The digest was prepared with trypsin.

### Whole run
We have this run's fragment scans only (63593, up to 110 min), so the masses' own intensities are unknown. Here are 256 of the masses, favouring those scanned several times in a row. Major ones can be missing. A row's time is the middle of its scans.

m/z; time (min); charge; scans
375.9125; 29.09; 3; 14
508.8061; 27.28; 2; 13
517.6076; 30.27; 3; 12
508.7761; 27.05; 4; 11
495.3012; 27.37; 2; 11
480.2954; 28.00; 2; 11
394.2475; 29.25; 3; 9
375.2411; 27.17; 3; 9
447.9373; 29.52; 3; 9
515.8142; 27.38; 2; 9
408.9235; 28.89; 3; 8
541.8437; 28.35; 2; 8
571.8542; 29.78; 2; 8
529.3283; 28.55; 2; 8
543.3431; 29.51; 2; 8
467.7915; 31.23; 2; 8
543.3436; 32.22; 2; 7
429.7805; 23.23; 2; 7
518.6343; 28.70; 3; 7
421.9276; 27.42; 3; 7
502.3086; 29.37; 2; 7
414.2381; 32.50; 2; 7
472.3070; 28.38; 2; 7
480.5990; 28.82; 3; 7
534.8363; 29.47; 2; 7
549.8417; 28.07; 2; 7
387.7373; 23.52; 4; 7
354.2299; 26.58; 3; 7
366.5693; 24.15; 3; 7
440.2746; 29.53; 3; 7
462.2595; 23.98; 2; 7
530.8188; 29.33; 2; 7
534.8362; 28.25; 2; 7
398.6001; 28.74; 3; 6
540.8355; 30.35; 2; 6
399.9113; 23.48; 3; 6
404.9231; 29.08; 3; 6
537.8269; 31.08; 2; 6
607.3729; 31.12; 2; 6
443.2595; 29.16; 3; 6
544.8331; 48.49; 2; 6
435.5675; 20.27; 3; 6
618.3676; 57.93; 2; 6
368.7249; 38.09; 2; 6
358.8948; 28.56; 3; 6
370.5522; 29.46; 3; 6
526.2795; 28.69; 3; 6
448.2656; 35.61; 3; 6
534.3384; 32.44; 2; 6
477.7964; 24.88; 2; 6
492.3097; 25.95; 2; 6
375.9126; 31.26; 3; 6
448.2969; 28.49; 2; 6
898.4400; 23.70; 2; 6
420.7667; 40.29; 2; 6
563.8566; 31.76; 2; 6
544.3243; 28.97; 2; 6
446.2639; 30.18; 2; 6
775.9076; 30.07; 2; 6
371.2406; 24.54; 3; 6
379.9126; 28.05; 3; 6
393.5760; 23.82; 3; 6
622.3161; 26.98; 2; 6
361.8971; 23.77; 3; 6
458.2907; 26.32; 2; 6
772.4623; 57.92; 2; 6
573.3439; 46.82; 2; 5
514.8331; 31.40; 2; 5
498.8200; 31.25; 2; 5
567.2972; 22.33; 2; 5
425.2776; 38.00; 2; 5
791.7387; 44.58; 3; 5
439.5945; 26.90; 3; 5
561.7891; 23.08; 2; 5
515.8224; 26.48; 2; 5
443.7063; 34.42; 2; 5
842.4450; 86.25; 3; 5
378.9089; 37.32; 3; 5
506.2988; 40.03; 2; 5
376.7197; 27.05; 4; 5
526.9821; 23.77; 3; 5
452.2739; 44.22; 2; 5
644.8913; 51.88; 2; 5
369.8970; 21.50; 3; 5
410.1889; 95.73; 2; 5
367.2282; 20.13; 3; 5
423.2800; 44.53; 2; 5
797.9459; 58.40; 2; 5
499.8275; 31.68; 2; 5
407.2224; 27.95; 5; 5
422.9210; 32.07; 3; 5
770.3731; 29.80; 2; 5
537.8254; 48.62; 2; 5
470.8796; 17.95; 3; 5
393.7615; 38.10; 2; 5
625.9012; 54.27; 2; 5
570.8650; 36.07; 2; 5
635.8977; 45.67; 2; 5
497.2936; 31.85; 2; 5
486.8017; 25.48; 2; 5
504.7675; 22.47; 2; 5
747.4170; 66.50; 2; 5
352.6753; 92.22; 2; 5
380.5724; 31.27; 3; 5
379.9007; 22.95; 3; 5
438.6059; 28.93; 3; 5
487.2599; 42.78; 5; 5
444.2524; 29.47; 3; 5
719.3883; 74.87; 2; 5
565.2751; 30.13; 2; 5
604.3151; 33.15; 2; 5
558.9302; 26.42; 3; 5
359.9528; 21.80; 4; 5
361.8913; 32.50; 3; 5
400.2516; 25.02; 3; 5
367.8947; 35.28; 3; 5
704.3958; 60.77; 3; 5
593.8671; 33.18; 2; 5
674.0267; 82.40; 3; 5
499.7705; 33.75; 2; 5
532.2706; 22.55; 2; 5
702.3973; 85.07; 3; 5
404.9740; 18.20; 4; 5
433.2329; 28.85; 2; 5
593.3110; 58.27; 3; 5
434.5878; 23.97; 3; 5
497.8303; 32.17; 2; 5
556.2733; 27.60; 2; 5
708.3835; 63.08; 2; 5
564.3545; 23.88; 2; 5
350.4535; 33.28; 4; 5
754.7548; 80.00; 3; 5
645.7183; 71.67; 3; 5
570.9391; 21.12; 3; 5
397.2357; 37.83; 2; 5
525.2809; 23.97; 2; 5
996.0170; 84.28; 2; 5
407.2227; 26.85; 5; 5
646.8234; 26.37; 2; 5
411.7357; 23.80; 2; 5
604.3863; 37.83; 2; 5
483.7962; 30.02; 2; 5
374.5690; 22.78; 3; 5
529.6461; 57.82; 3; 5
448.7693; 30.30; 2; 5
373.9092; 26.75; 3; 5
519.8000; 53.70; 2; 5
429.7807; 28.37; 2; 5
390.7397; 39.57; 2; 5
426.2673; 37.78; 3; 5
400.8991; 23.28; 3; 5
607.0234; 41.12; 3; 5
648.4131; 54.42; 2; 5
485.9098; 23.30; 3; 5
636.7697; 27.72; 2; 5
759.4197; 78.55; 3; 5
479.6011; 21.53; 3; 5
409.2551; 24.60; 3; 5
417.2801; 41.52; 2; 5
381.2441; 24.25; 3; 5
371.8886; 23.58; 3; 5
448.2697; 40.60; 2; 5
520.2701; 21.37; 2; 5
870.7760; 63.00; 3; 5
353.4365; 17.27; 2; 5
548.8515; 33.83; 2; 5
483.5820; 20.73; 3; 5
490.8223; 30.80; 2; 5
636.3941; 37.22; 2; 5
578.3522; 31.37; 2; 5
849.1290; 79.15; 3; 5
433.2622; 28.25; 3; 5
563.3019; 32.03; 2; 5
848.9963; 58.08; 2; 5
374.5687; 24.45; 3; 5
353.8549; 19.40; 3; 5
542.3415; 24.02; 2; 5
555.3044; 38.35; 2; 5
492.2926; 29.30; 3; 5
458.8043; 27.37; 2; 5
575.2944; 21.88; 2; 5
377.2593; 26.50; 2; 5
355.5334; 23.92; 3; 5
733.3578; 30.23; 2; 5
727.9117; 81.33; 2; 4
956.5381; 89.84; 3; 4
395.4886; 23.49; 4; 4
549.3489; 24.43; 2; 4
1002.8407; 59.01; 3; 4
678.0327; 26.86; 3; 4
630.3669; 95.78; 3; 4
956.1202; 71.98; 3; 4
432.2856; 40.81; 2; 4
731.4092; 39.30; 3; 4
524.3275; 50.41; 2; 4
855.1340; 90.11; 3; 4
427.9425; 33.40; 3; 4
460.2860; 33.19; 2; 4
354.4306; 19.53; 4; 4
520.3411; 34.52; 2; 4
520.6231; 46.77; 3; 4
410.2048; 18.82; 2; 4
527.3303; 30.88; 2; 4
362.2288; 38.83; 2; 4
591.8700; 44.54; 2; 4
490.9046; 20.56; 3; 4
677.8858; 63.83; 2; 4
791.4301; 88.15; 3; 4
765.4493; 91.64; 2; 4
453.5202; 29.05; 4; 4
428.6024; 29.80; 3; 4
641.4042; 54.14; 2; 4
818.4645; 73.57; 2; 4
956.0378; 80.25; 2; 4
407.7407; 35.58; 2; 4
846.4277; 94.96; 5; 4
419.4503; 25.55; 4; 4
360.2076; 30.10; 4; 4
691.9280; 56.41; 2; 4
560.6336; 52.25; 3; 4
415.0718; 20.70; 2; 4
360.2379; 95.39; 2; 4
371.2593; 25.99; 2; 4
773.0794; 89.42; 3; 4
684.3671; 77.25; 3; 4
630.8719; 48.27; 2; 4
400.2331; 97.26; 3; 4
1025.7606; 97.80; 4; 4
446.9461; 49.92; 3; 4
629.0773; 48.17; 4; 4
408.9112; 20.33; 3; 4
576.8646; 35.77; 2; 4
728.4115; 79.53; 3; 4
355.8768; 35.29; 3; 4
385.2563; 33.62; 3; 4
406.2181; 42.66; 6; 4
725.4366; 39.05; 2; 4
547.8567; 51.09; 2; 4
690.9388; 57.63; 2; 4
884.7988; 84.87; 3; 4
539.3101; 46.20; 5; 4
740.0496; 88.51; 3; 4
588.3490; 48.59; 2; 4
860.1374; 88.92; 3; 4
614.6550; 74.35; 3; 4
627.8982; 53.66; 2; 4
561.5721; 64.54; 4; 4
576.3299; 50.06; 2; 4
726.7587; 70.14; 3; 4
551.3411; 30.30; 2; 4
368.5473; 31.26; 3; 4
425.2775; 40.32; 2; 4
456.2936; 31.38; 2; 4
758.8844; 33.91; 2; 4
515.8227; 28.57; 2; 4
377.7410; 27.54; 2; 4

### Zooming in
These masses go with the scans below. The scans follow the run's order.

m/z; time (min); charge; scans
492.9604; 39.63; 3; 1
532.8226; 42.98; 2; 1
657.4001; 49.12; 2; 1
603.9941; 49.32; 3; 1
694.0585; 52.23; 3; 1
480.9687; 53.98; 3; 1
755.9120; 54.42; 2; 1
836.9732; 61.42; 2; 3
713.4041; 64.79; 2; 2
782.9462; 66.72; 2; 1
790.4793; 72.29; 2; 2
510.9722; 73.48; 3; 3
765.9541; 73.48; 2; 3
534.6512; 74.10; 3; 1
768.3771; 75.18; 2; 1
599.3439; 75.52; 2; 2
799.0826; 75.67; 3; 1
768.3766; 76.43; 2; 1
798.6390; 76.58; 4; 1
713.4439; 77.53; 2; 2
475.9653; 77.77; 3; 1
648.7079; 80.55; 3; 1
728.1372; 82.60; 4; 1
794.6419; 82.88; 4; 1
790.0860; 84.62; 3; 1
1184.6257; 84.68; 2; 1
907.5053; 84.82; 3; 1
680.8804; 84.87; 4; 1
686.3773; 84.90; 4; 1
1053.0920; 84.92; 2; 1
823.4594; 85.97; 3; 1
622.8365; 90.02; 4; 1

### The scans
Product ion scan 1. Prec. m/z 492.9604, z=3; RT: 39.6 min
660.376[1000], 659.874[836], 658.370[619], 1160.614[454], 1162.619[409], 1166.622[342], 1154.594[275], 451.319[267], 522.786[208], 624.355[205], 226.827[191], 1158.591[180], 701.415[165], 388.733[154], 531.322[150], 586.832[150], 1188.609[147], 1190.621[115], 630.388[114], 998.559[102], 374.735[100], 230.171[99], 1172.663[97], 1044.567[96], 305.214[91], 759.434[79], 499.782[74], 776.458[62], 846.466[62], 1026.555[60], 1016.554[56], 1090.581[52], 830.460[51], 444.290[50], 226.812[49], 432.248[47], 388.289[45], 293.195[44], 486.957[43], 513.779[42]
Top hit: (tmtpro)-RSVESYK(tmtpro)
Estimated confidence: 99%
Other possibilities: none close
Matched peaks: y1 451.319 | y3 701.415 | b4++ 388.733 | b2-NH3 531.322 | b3-NH3 630.388 | y6-H2O 998.559 | tag ion 305.214 | b4-NH3 759.434 | y6-H2O++ 499.782 | b4 776.458 | b5-NH3 846.466 | b6 1026.555 | y6 1016.554 | y4 830.460 | b5++ 432.248 | precursor-H2O+++ 486.957 | b6++ 513.779

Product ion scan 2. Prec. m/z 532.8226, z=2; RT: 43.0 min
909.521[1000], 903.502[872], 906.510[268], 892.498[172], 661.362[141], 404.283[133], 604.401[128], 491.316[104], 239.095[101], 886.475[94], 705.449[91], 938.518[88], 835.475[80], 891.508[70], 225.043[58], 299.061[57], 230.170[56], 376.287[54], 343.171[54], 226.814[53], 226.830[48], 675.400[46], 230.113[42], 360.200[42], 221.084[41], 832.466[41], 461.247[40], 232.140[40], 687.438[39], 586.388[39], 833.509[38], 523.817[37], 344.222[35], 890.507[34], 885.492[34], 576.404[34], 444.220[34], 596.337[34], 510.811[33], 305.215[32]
Top hit: (tmtpro)-VSLTQGR
Estimated confidence: 99%
Other possibilities: none close
Matched peaks: y6 661.362 | b1 404.283 | b3 604.401 | b2 491.316 | b4 705.449 | a1 376.287 | y3-NH3 343.171 | y3 360.200 | y4 461.247 | y2 232.140 | b4-H2O 687.438 | b3-H2O 586.388 | b5 833.509 | precursor-H2O++ 523.817 | a3 576.404 | y4-NH3 444.220 | tag ion 305.215

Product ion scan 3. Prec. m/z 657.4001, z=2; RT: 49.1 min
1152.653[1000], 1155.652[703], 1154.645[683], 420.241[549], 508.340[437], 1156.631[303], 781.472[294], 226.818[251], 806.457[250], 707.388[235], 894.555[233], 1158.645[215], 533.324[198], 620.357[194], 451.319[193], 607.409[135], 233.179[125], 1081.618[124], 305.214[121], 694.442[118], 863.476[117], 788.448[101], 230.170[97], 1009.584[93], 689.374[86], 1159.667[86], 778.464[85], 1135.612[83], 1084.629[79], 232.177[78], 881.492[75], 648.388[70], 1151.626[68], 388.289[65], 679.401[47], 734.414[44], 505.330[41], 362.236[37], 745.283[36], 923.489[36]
Top hit: (tmtpro)-DISSVGK(tmtpro)
Estimated confidence: 99%
Other possibilities: none close
Matched peaks: b1 420.241 | y2 508.340 | y5 781.472 | b5 806.457 | b4 707.388 | y6 894.555 | b2 533.324 | b3 620.357 | y1 451.319 | y3 607.409 | tag ion 305.214 | y4 694.442 | b6 863.476 | b5-H2O 788.448 | b4-H2O 689.374 | a5 778.464 | precursor-H2O++ 648.388 | a2 505.330

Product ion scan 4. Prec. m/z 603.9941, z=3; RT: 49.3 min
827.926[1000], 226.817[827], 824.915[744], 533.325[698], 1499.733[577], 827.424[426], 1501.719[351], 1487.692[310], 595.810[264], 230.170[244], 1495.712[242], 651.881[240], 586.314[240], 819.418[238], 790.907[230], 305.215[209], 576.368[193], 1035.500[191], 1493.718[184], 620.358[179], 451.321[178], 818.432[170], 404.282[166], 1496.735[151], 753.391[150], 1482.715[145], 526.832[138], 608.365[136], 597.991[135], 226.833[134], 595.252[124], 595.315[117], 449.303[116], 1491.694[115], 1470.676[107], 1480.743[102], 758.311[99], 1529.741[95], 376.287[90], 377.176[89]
Top hit: (tmtpro)-SIDK(tmtpro)YSMSDR
Estimated confidence: 99%
Other possibilities: none close
Matched peaks: y7++ 595.810 | b6++ 651.881 | tag ion 305.215 | b3 620.358 | b9++ 818.432 | b4++ 526.832 | b5++ 608.365 | precursor-H2O+++ 597.991 | y5 595.252 | y6 758.311 | y3 377.176

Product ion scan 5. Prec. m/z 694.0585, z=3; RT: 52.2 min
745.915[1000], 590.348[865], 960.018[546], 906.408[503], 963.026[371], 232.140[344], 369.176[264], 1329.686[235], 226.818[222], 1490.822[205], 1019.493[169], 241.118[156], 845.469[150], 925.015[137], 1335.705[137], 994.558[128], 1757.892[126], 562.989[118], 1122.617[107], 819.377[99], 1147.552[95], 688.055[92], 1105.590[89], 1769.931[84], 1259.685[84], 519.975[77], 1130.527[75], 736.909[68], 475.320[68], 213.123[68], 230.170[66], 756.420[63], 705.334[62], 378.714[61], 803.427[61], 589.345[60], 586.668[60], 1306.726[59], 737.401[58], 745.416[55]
Top hit: (tmtpro)-GLDPSAIQGTGK(tmtpro)DGR
Estimated confidence: 99%
Other possibilities: none close
Matched peaks: y12++ 745.915 | b3 590.348 | y2 232.140 | y12 1490.822 | b6 845.469 | b13++ 925.015 | y7 994.558 | y8 1122.617 | precursor-H2O+++ 688.055 | y8-NH3 1105.590 | y12-H2O++ 736.909 | b2 475.320 | b5-H2O 756.420 | y13++ 803.427 | y10 1306.726 | y12-NH3++ 737.401

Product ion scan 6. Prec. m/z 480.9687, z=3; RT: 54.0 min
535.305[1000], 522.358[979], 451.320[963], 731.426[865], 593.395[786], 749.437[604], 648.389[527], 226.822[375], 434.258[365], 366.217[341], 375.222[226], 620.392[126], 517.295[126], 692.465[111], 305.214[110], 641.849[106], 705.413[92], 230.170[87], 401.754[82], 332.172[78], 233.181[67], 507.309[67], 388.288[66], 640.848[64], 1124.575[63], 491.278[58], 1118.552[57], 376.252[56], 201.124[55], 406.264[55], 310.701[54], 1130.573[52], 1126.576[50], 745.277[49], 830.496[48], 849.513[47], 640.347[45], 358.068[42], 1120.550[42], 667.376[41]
Top hit: (tmtpro)-ETITVAAK(tmtpro)
Estimated confidence: 99%
Other possibilities: none close
Matched peaks: b2 535.305 | y2 522.358 | y1 451.320 | b4-H2O 731.426 | y3 593.395 | b4 749.437 | b3 648.389 | b1 434.258 | a3 620.392 | b2-H2O 517.295 | y4 692.465 | tag ion 305.214 | a2 507.309 | internal TV 201.124 | a1 406.264 | b5-H2O 830.496

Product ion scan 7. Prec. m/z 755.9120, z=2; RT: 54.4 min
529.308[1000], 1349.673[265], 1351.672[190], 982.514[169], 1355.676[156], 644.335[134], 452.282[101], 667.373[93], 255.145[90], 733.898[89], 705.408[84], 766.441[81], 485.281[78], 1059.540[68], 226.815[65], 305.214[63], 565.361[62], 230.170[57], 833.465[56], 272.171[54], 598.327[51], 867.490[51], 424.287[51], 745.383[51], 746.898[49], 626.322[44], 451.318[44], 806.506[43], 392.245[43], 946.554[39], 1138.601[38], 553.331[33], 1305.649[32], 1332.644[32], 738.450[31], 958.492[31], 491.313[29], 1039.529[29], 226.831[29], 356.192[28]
Top hit: (tmtpro)-FTNVTN(deam)GVTPR
Estimated confidence: 99%
Other possibilities: none close
Matched peaks: y5 529.308 | b6 982.514 | y6 644.335 | b1 452.282 | b3 667.373 | y2-NH3 255.145 | b4 766.441 | y10 1059.540 | tag ion 305.214 | y2 272.171 | b5 867.490 | a1 424.287 | y7 745.383 | y6-H2O 626.322 | b8 1138.601 | b2 553.331 | a4 738.450 | y9 958.492 | b7 1039.529 | y3-NH3 356.192

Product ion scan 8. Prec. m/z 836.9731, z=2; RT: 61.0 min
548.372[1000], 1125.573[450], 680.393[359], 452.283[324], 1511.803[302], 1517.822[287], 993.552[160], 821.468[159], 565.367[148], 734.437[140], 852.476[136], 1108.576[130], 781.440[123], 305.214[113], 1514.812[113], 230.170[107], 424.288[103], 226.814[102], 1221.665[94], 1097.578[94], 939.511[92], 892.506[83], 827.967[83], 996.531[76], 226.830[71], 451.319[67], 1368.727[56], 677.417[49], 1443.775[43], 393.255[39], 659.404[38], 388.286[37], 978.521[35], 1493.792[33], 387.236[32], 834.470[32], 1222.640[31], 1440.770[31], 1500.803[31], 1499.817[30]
Top hit: (tmtpro)-FIDTASGEPK(tmtpro)
Estimated confidence: 99%
Other possibilities: none close
Matched peaks: y2 548.372 | b8 1125.573 | b3 680.393 | b1 452.283 | y7 993.552 | y5 821.468 | b2 565.367 | y4 734.437 | b5 852.476 | y8 1108.576 | b4 781.440 | tag ion 305.214 | a1 424.288 | y9 1221.665 | a8 1097.578 | b6 939.511 | y6 892.506 | precursor-H2O++ 827.967 | b7 996.531 | y1 451.319 | y3 677.417 | y3-H2O 659.404 | b7-H2O 978.521 | b5-H2O 834.470

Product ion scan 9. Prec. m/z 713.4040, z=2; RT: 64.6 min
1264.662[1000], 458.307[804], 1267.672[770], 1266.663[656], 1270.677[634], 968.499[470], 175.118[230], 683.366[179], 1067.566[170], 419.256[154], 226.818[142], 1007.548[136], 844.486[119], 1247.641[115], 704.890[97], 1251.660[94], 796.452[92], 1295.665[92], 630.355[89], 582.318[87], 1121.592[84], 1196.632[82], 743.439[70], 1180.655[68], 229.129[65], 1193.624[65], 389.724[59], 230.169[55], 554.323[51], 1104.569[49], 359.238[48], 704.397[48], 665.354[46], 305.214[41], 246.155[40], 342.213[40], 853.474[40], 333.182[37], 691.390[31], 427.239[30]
Top hit: (tmtpro)-NYTIGDVIAR
Estimated confidence: 99%
Other possibilities: none close
Matched peaks: y4 458.307 | b6 968.499 | y1 175.118 | b3 683.366 | b7 1067.566 | b1 419.256 | y9 1007.548 | y8 844.486 | precursor-NH3++ 704.890 | b4 796.452 | y6 630.355 | b2 582.318 | y7 743.439 | b8 1180.655 | y2-NH3 229.129 | a2 554.323 | y3 359.238 | precursor-H2O++ 704.397 | b3-H2O 665.354 | tag ion 305.214 | y2 246.155 | y3-NH3 342.213 | b5 853.474

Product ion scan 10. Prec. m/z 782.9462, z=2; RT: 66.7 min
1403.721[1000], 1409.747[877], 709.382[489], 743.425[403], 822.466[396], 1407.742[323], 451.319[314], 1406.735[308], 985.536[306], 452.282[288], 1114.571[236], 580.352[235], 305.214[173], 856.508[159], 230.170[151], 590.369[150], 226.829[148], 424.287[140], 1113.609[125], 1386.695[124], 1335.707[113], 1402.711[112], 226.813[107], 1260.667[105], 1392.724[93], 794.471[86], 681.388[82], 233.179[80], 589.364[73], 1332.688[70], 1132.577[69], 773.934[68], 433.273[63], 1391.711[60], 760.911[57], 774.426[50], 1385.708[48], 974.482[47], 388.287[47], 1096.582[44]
Top hit: (tmtpro)-FQEIYEK(tmtpro)
Estimated confidence: 99%
Other possibilities: none close
Matched peaks: b3 709.382 | y3 743.425 | b4 822.466 | y1 451.319 | b5 985.536 | b1 452.282 | b6 1114.571 | tag ion 305.214 | y4 856.508 | a1 424.287 | y6 1113.609 | a4 794.471 | a3 681.388 | precursor-H2O++ 773.934 | precursor-NH3++ 774.426

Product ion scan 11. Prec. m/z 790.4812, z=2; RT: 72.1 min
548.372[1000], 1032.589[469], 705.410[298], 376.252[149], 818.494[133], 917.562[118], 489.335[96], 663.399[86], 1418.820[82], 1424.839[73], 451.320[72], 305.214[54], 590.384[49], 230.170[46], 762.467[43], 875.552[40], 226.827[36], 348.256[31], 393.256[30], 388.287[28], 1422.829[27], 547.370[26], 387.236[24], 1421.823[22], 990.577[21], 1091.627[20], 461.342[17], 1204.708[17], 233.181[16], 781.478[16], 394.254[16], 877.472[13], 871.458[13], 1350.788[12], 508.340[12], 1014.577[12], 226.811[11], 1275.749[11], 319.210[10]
Top hit: (tmtpro)-ALTDIVDPK(tmtpro)
Estimated confidence: 99%
Other possibilities: none close
Matched peaks: y2 548.372 | b7 1032.589 | b4 705.410 | b1 376.252 | b5 818.494 | b6 917.562 | b2 489.335 | y3 663.399 | y1 451.320 | tag ion 305.214 | b3 590.384 | y4 762.467 | y5 875.552 | a1 348.256 | y6 990.577 | y7 1091.627 | a2 461.342 | y8 1204.708 | precursor-H2O++ 781.478 | b7-H2O 1014.577

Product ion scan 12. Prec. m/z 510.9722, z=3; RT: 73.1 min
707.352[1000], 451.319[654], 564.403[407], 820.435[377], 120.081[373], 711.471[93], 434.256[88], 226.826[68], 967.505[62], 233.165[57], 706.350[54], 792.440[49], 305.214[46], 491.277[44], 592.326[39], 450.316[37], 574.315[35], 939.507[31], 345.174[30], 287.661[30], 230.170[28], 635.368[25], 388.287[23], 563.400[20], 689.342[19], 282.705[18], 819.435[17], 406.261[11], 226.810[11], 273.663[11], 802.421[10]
Top hit: (tmtpro)-EGTDLFLK(tmtpro)
Estimated confidence: 99%
Other possibilities: none close
Matched peaks: b4 707.352 | y1 451.319 | y2 564.403 | b5 820.435 | imm(F) 120.081 | y3 711.471 | b1 434.256 | b6 967.505 | a5 792.440 | tag ion 305.214 | b2 491.277 | b3 592.326 | b3-H2O 574.315 | a6 939.507 | b4-H2O 689.342 | y2++ 282.705 | a1 406.261 | b5-H2O 802.421

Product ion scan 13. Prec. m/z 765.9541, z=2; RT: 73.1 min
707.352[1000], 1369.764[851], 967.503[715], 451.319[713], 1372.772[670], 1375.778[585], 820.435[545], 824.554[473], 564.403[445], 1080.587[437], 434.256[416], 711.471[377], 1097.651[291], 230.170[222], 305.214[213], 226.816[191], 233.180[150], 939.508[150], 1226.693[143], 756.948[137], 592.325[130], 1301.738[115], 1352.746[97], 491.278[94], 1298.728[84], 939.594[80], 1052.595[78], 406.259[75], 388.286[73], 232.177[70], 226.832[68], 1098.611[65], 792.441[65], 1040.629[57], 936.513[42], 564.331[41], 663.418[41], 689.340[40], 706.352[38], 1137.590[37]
The same neutral mass as scan 12, at another charge and at about the same time. The peaks in common include scan 12's b2, b3, b4, b5, b6, y1, y2 and y3.
Top hit: (tmtpro)-EGTDLFLK(tmtpro)
Estimated confidence: 99%
Other possibilities: none close
Matched peaks: b4 707.352 | b6 967.503 | y1 451.319 | b5 820.435 | y4 824.554 | y2 564.403 | b7 1080.587 | b1 434.256 | y3 711.471 | y7 1097.651 | tag ion 305.214 | a6 939.508 | precursor-H2O++ 756.948 | b3 592.325 | b2 491.278 | a7 1052.595 | a1 406.259 | a5 792.441 | y6 1040.629 | a3 564.331 | b4-H2O 689.340

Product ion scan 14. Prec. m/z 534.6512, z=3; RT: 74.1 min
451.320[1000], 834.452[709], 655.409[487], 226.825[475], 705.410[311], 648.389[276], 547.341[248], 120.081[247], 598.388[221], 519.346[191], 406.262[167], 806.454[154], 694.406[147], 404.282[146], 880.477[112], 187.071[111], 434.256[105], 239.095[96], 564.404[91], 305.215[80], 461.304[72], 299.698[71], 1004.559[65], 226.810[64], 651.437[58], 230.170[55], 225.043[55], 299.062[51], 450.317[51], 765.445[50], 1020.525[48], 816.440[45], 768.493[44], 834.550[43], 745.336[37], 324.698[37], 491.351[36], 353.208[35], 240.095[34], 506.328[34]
Top hit: (tmtpro)-TLEGELGFK(tmtpro)
Estimated confidence: 99%
Other possibilities: none close
Matched peaks: y1 451.320 | b5 834.452 | y3 655.409 | b4 705.410 | b3 648.389 | imm(F) 120.081 | y2 598.388 | b2 519.346 | b1 406.262 | a5 806.454 | internal EG 187.071 | tag ion 305.215 | y2++ 299.698 | b7 1004.559 | b5-H2O 816.440 | y4 768.493 | a2 491.351

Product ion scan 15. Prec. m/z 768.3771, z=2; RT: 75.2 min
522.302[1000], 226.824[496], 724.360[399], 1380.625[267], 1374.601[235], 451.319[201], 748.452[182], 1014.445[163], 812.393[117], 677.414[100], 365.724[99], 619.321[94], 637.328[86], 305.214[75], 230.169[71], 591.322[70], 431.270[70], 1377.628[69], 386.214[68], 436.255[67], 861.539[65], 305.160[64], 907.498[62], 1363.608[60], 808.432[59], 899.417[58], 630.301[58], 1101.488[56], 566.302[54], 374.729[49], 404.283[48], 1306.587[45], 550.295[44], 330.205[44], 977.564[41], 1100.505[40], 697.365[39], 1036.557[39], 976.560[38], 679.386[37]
Top hit: (tmtpro)-MNFDSN(deam)SLFR
Estimated confidence: 99%
Other possibilities: none close
Matched peaks: y4 522.302 | y6 724.360 | b6 1014.445 | b4 812.393 | y5-H2O 619.321 | y5 637.328 | tag ion 305.214 | b1 436.255 | y2-NH3 305.160 | b5 899.417 | b7 1101.488 | b2 550.295 | y9 1100.505 | b3 697.365

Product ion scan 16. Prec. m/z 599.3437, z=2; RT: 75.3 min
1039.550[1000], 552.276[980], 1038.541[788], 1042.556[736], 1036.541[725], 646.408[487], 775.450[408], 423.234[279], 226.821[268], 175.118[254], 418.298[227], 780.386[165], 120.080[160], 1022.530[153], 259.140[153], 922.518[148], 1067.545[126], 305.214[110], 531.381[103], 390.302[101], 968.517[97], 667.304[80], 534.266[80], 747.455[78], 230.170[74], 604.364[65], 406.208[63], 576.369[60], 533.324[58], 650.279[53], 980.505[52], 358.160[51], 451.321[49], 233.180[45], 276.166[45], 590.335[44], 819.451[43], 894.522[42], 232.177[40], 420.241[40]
Top hit: (tmtpro)-ILDEFTR
Estimated confidence: 99%
Other possibilities: none close
Matched peaks: y4 552.276 | b3 646.408 | b4 775.450 | y3 423.234 | y1 175.118 | b1 418.298 | y6 780.386 | imm(F) 120.080 | y2-NH3 259.140 | b5 922.518 | tag ion 305.214 | b2 531.381 | a1 390.302 | y5 667.304 | y4-H2O 534.266 | a4 747.455 | y3-NH3 406.208 | y5-NH3 650.279 | internal LDE 358.160 | y2 276.166 | precursor-H2O++ 590.335 | a5 894.522

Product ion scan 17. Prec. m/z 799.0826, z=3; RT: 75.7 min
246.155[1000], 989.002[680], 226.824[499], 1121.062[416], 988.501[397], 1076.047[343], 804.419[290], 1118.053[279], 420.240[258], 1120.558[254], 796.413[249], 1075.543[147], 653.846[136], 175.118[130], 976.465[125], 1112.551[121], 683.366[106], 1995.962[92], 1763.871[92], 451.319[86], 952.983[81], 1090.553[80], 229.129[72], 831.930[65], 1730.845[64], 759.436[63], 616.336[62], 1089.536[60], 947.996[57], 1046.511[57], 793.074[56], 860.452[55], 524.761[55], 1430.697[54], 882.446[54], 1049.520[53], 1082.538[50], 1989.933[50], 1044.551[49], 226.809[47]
Top hit: (tmtpro)-N(deam)GRPFMGLQLGDATGTIDAR
Estimated confidence: 90%
Other possibilities: none close
Matched peaks: y2 246.155 | y19++ M+1 989.002 | y19++ 988.501 | b18++ M+1 1076.047 | y8 804.419 | b1 420.240 | b12++ 796.413 | b18++ 1075.543 | b9++ 653.846 | y1 175.118 | y10 976.465 | b16-NH3++ 952.983 | y2-NH3 229.129 | b13++ 831.930 | b3-NH3 616.336 | precursor-H2O+++ 793.074 | b5-NH3 860.452 | b7-NH3++ 524.761 | b14++ 882.446

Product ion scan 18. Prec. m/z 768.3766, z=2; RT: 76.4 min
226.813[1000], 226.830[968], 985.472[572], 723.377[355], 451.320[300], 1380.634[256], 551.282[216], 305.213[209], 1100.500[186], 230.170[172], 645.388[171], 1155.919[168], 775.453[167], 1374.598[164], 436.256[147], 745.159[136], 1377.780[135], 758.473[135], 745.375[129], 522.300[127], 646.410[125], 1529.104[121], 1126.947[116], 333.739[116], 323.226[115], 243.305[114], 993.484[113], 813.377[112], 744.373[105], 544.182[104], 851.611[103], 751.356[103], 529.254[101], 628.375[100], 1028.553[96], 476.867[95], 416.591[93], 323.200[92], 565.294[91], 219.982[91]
The same precursor as scan 15. A modification may sit on another residue here, which would move the fragments between the two sites. Recurring here: that scan's b1, y4 and y9.
Top hit: (tmtpro)-MN(deam)FDSNSLFR
Estimated confidence: 65%
Other possibilities: other - 35%
Matched peaks: y8 985.472 | y6 723.377 | b2 551.282 | tag ion 305.213 | y9 1100.500 | b1 436.256 | y4 522.300 | b4 813.377

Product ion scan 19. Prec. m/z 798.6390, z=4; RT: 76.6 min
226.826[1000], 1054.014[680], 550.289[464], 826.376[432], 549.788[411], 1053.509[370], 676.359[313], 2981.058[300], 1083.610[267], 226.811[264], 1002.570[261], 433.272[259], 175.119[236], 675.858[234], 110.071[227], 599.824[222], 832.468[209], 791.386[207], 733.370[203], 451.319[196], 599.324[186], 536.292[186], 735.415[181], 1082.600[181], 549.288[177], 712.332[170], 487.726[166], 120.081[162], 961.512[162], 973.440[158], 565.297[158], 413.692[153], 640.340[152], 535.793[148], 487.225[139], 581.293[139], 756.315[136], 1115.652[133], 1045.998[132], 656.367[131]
Top hit: (tmtpro)-EM(ox)MNFLPSNNLDDAPVLPTNDRPDR
Estimated confidence: 50%
Other possibilities: (tmtpro)-EMM(ox)NFLPSNNLDDAPVLPTNDRPDR - 40%
These differ only in where the modification sits.
Matched peaks for the leading candidate: y19++ M+1 1054.014 | b4 826.376 | y19++ 1053.509 | y12++ M+1 676.359 | y1 175.119 | y12++ 675.858 | y13++ 733.370 | b3 712.332 | imm(F) 120.081 | b5 973.440 | y11++ 640.340 | internal TNDR 487.225 | b2 581.293

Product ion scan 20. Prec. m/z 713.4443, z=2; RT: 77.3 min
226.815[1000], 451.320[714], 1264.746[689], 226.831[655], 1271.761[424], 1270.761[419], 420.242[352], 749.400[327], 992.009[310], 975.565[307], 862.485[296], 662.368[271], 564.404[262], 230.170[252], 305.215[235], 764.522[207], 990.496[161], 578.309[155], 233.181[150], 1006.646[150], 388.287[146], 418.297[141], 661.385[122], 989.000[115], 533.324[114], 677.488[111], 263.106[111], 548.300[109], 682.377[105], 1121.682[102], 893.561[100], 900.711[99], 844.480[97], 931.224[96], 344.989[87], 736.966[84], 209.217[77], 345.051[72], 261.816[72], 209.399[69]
Top hit: (tmtpro)-DLESILK(tmtpro)
Estimated confidence: 60%
Other possibilities: (tmtpro)-DLESLIK(tmtpro) - 35%
The sequence fits with Ile and with Leu.
Matched peaks for the leading candidate: y1 451.320 | b1 420.242 | b4 749.400 | b6 975.565 | b5 862.485 | b3 662.368 | y2 564.404 | tag ion 305.215 | y4 764.522 | y6 1006.646 | b2 533.324 | y3 677.488 | y5 893.561 | b5-H2O 844.480

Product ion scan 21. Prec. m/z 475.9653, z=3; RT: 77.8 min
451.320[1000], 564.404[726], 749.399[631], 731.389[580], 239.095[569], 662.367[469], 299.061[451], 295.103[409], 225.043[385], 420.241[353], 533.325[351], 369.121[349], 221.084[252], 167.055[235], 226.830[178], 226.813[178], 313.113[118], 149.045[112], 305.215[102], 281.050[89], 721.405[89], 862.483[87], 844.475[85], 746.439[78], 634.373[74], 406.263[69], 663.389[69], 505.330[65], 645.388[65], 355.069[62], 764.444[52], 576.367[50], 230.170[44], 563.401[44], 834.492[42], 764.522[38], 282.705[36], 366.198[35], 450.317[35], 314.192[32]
Top hit: (tmtpro)-DLESILK(tmtpro)
Estimated confidence: 60%
Other possibilities: (tmtpro)-DLESLIK(tmtpro) - 35%
The sequence fits with Ile and with Leu.
Matched peaks for the leading candidate: y1 451.320 | y2 564.404 | b4 749.399 | b4-H2O 731.389 | b3 662.367 | b1 420.241 | b2 533.325 | tag ion 305.215 | a4 721.405 | b5 862.483 | b5-H2O 844.475 | a3 634.373 | a2 505.330 | a5 834.492 | y4 764.522 | y2++ 282.705

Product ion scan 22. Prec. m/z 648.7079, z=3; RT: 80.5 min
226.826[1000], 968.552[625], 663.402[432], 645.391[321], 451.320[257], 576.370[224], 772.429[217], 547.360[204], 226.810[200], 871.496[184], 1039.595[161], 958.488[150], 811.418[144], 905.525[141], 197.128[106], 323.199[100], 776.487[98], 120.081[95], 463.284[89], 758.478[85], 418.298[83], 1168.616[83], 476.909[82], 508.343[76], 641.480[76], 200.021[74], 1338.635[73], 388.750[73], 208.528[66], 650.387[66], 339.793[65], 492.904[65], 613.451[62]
Top hit: (tmtpro)-SALSLEAPVNELQLR
Estimated confidence: 99%
Other possibilities: none close
Matched peaks: y8 968.552 | b4 663.402 | b4-H2O 645.391 | b3 576.370 | y6 772.429 | y7 871.496 | y9 1039.595 | b6 905.525 | internal PV 197.128 | b5 776.487 | b2 463.284 | b5-H2O 758.478 | y10 1168.616

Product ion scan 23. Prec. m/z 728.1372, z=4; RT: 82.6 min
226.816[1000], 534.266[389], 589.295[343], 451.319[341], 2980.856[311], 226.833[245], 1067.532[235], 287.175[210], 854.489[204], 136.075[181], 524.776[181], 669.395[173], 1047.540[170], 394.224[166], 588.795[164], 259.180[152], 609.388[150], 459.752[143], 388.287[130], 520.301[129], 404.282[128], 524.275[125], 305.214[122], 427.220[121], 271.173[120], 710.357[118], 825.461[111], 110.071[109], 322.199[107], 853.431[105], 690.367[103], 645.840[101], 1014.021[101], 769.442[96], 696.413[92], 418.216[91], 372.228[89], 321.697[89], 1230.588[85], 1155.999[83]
Top hit: (tmtpro)-VHTFEEEIEFVQGLNHSTGK(tmtpro)
Estimated confidence: 90%
Other possibilities: none close
Matched peaks: y1 451.319 | b6 1047.540 | b7++ 588.795 | y3 609.388 | b5++ 459.752 | b1 404.282 | b6++ 524.275 | tag ion 305.214 | b2++ 271.173 | imm(H) 110.071 | y4 696.413 | b3++ 321.697

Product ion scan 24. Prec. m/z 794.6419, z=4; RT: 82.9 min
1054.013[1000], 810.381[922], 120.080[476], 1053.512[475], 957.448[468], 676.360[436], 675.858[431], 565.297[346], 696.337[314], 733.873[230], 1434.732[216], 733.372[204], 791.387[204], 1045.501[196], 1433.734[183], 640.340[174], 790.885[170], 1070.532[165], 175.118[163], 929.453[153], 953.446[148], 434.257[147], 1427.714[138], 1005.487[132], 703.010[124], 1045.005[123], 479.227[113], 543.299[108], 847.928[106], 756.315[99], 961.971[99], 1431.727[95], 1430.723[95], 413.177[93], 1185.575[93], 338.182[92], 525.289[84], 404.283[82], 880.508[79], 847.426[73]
Top hit: (tmtpro)-EMMNFLPSNNLDDAPVLPTNDRPDR
Estimated confidence: 99%
Other possibilities: none close
Matched peaks: y19++ M+1 1054.013 | b4 810.381 | imm(F) 120.080 | y19++ 1053.512 | b5 957.448 | y12++ M+1 676.360 | y12++ 675.858 | b2 565.297 | b3 696.337 | y13++ M+1 733.873 | y13++ 733.372 | y14++ M+1 791.387 | y19-NH3++ M+1 1045.501 | y11++ 640.340 | y14++ 790.885 | b6 1070.532 | y1 175.118 | a5 929.453 | y8-NH3 953.446 | b1 434.257 | y19-NH3++ 1045.005 | y4 543.299 | y15++ M+1 847.928 | internal PSNN 413.177 | y4-H2O 525.289 | y15++ 847.426

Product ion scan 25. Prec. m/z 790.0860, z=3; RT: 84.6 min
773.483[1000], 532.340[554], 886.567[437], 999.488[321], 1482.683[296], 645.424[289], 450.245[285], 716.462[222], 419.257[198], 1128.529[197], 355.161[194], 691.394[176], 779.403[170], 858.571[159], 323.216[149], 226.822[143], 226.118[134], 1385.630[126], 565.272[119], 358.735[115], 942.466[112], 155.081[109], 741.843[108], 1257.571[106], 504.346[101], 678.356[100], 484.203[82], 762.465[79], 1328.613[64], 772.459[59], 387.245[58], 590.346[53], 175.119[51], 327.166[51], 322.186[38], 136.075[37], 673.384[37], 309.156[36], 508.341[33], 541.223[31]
Top hit: (tmtpro)-NIIAGLPGAEEGYTLDQFR
Estimated confidence: 99%
Other possibilities: none close
Matched peaks: b5 773.483 | b2 532.340 | b6 886.567 | y8 999.488 | y13 1482.683 | b3 645.424 | y3 450.245 | b4 716.462 | b1 419.257 | y9 1128.529 | internal PGAE 355.161 | y6 779.403 | a6 858.571 | internal PGA 226.118 | y12 1385.630 | y4 565.272 | y7 942.466 | internal PG 155.081 | y13++ 741.843 | y10 1257.571 | a2 504.346 | y5 678.356 | internal PGAEE 484.203 | y11 1328.613 | y1 175.119 | y2 322.186 | imm(Y) 136.075 | internal PGAEEG 541.223

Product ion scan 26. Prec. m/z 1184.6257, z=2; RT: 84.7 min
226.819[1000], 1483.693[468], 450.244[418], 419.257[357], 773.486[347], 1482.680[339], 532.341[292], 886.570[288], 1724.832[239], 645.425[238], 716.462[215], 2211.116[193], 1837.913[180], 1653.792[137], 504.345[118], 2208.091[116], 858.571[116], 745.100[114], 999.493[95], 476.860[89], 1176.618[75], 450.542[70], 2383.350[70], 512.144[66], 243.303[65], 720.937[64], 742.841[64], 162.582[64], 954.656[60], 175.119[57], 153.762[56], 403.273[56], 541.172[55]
The same neutral mass as scan 25, in a different charge state and at about the same time. Shared peaks include scan 25's b3, b4, b5, b6, y1, y3, y8 and y13.
Top hit: (tmtpro)-NIIAGLPGAEEGYTLDQFR
Estimated confidence: 99%
Other possibilities: none close
Matched peaks: y13 M+1 1483.693 | y3 450.244 | b1 419.257 | b5 773.486 | y13 1482.680 | b2 532.341 | b6 886.570 | b3 645.425 | b4 716.462 | a2 504.345 | a6 858.571 | y8 999.493 | y1 175.119

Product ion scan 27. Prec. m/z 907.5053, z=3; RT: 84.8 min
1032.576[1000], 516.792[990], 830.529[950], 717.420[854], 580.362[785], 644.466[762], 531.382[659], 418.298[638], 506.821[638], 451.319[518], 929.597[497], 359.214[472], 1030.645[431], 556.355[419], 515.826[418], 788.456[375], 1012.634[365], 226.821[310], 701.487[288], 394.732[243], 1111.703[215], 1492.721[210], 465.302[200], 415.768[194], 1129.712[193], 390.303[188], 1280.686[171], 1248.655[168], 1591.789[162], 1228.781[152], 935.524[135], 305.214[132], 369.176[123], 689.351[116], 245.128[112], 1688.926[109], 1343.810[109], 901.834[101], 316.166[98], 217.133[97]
Top hit: (tmtpro)-ILIGEVTVVDESEPFAHEK(tmtpro)
Estimated confidence: 99%
Other possibilities: none close
Matched peaks: y6 1032.576 | y6++ 516.792 | b5 830.529 | y3 717.420 | y2 580.362 | b3 644.466 | b2 531.382 | b1 418.298 | y1 451.319 | b6 929.597 | y3++ 359.214 | b7 1030.645 | y4 788.456 | b7-H2O 1012.634 | b4 701.487 | y4++ 394.732 | b8-H2O 1111.703 | y10 1492.721 | b8 1129.712 | a1 390.303 | y8 1248.655 | y11 1591.789 | b9 1228.781 | y5 935.524 | tag ion 305.214 | y9++ 689.351 | internal PF 245.128 | b13 1688.926 | b10 1343.810 | precursor-NH3+++ 901.834 | internal PFA 316.166 | internal PF-CO 217.133

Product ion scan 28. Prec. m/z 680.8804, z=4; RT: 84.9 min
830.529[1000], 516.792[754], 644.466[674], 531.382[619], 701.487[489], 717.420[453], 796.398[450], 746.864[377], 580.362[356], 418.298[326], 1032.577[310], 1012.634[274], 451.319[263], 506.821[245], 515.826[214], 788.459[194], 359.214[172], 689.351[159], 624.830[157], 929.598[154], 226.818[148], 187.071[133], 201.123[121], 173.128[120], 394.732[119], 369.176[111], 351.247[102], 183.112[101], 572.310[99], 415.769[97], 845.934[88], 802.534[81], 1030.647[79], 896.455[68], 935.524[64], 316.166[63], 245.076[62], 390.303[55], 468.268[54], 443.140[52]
The same neutral mass as scan 27, in a different charge state and at about the same time. The peaks in common include scan 27's y3, y3++, y4, y4++, y5, y6, y6++ and y9++.
Top hit: (tmtpro)-ILIGEVTVVDESEPFAHEK(tmtpro)
Estimated confidence: 99%
Other possibilities: none close
Matched peaks: b5 830.529 | y6++ 516.792 | b3 644.466 | b2 531.382 | b4 701.487 | y3 717.420 | y11++ 796.398 | y10++ 746.864 | y2 580.362 | b1 418.298 | y6 1032.577 | b7-H2O 1012.634 | y1 451.319 | y4 788.459 | y3++ 359.214 | y9++ 689.351 | y8++ 624.830 | b6 929.598 | internal GE 187.071 | internal VT 201.123 | internal VT-CO 173.128 | y4++ 394.732 | internal VT-H2O 183.112 | y7-H2O++ 572.310 | y12++ 845.934 | a5 802.534 | b7 1030.647 | y13++ 896.455 | y5 935.524 | internal PFA 316.166 | internal DE 245.076 | a1 390.303 | y5++ 468.268

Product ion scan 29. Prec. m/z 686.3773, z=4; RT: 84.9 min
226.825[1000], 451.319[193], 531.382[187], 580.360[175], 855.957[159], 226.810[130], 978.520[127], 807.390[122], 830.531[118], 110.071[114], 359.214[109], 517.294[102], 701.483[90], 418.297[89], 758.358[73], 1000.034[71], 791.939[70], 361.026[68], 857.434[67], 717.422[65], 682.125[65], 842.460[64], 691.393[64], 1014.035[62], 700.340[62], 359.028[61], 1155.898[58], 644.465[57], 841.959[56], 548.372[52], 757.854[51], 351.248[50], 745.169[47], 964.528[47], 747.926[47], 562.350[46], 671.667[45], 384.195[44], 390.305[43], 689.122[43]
Relative to scan 27, this peptide measures about 21.99 Da heavier. The peaks in common include scan 27's b2, b3, b4, b5, y1, y2, y3 and y3++. Moved by the same mass, divided by the ion's charge: scan 27's y9++ to 700.340.
Top hit: (tmtpro)-ILIGEVTVVDESEPFAHEK(tmtpro) with a sodium ion in place of a proton (+21.982 Da); the site is not settled
Estimated confidence: 90%
Other possibilities: none close
Matched peaks: y1 451.319 | b2 531.382 | y2 580.360 | y11++ 807.390 | b5 830.531 | imm(H) 110.071 | y3++ 359.214 | b4 701.483 | b1 418.297 | y10++ M+1 758.358 | y3 717.422 | precursor-NH3++++ 682.125 | y9++ 700.340 | b3 644.465 | y10++ 757.854 | y2-H2O 562.350 | a1 390.305

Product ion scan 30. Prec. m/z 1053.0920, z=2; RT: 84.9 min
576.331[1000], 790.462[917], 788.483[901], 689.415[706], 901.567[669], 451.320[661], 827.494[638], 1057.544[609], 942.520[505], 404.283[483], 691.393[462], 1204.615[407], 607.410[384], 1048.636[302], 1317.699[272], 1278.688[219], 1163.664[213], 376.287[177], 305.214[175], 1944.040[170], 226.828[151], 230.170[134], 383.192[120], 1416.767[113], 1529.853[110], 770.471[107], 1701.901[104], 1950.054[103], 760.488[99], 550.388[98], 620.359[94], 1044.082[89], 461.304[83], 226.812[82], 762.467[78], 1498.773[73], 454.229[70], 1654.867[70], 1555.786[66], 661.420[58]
Top hit: (tmtpro)-VGDIVIFN(deam)DGYGVK(tmtpro)
Estimated confidence: 99%
Other possibilities: none close
Matched peaks: b3 576.331 | b5 788.483 | b4 689.415 | b6 901.567 | y1 451.320 | y5 827.494 | y7 1057.544 | y6 942.520 | b1 404.283 | y8 1204.615 | y3 607.410 | b7 1048.636 | y9 1317.699 | b9 1278.688 | b8 1163.664 | a1 376.287 | tag ion 305.214 | y10 1416.767 | y11 1529.853 | y4 770.471 | y13 1701.901 | a5 760.488 | y2 550.388 | precursor-H2O++ 1044.082 | b2 461.304 | b11 1498.773 | b13 1654.867 | b12 1555.786 | a4 661.420

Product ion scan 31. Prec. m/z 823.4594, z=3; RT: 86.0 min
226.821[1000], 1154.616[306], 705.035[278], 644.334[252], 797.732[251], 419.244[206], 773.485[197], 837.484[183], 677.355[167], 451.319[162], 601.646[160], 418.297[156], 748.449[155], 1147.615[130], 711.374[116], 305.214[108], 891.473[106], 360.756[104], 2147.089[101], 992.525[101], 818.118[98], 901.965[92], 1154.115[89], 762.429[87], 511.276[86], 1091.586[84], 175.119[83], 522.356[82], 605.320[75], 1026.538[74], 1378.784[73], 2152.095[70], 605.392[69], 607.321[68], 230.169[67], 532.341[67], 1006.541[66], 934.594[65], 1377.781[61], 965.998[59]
Top hit: (tmtpro)-LNTEETVQEWVDK(tmtpro)IR
Estimated confidence: 99%
Other possibilities: none close
Matched peaks: b1 418.297 | tag ion 305.214 | b5 891.473 | y3++ 360.756 | b6 992.525 | b4 762.429 | b7 1091.586 | y1 175.119 | y8 M+1 1378.784 | a3 605.392 | b2 532.341 | y5 934.594 | y8 1377.781

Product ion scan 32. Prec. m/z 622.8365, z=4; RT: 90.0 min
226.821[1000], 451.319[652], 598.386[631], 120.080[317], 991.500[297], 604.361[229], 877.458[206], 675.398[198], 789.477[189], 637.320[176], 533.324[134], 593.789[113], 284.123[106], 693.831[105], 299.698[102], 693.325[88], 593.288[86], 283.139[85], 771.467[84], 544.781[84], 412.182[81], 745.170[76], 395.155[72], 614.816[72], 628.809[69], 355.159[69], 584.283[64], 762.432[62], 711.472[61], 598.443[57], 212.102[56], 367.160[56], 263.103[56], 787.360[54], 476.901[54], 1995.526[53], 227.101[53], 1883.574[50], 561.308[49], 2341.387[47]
Top hit: (tmtpro)-LDAASDNPNAELFDIFK(tmtpro)
Estimated confidence: 99%
Other possibilities: none close
Matched peaks: y1 451.319 | y2 598.386 | imm(F) 120.080 | b7 991.500 | b3 604.361 | b6 877.458 | b4 675.398 | b2 533.324 | y2++ 299.698 | internal PNA 283.139 | internal PNAE 412.182 | b5 762.432 | y3 711.472 | internal NP 212.102 | internal FD 263.103

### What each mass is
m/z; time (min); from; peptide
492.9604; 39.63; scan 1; (tmtpro)-RSVESYK(tmtpro)
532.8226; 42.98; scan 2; (tmtpro)-VSLTQGR
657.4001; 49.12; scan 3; (tmtpro)-DISSVGK(tmtpro)
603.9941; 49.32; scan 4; (tmtpro)-SIDK(tmtpro)YSMSDR
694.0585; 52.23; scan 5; (tmtpro)-GLDPSAIQGTGK(tmtpro)DGR
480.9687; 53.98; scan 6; (tmtpro)-ETITVAAK(tmtpro)
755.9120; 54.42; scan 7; (tmtpro)-FTNVTN(deam)GVTPR
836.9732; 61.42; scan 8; (tmtpro)-FIDTASGEPK(tmtpro)
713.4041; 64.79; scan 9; (tmtpro)-NYTIGDVIAR
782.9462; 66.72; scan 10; (tmtpro)-FQEIYEK(tmtpro)
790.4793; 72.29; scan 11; (tmtpro)-ALTDIVDPK(tmtpro)
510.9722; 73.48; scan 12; (tmtpro)-EGTDLFLK(tmtpro)
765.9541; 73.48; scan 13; (tmtpro)-EGTDLFLK(tmtpro)
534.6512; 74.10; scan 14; (tmtpro)-TLEGELGFK(tmtpro)
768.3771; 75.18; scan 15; (tmtpro)-MNFDSN(deam)SLFR
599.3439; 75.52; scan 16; (tmtpro)-ILDEFTR
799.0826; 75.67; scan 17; (tmtpro)-N(deam)GRPFMGLQLGDATGTIDAR
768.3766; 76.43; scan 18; (tmtpro)-MN(deam)FDSNSLFR (uncertain)
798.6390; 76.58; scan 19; (tmtpro)-EM(ox)MNFLPSNNLDDAPVLPTNDRPDR (site uncertain)
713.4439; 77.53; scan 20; (tmtpro)-DLESILK(tmtpro) (I or L uncertain)
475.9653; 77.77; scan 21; (tmtpro)-DLESILK(tmtpro) (I or L uncertain)
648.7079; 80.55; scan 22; (tmtpro)-SALSLEAPVNELQLR
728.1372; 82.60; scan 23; (tmtpro)-VHTFEEEIEFVQGLNHSTGK(tmtpro)
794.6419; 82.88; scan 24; (tmtpro)-EMMNFLPSNNLDDAPVLPTNDRPDR
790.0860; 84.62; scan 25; (tmtpro)-NIIAGLPGAEEGYTLDQFR
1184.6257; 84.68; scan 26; (tmtpro)-NIIAGLPGAEEGYTLDQFR
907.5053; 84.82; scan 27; (tmtpro)-ILIGEVTVVDESEPFAHEK(tmtpro)
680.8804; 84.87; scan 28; (tmtpro)-ILIGEVTVVDESEPFAHEK(tmtpro)
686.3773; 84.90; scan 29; (tmtpro)-ILIGEVTVVDESEPFAHEK(tmtpro) and a sodium ion in place of a proton (+21.982 Da), position not fixed by the fragments
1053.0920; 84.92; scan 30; (tmtpro)-VGDIVIFN(deam)DGYGVK(tmtpro)
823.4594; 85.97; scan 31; (tmtpro)-LNTEETVQEWVDK(tmtpro)IR
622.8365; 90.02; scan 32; (tmtpro)-LDAASDNPNAELFDIFK(tmtpro)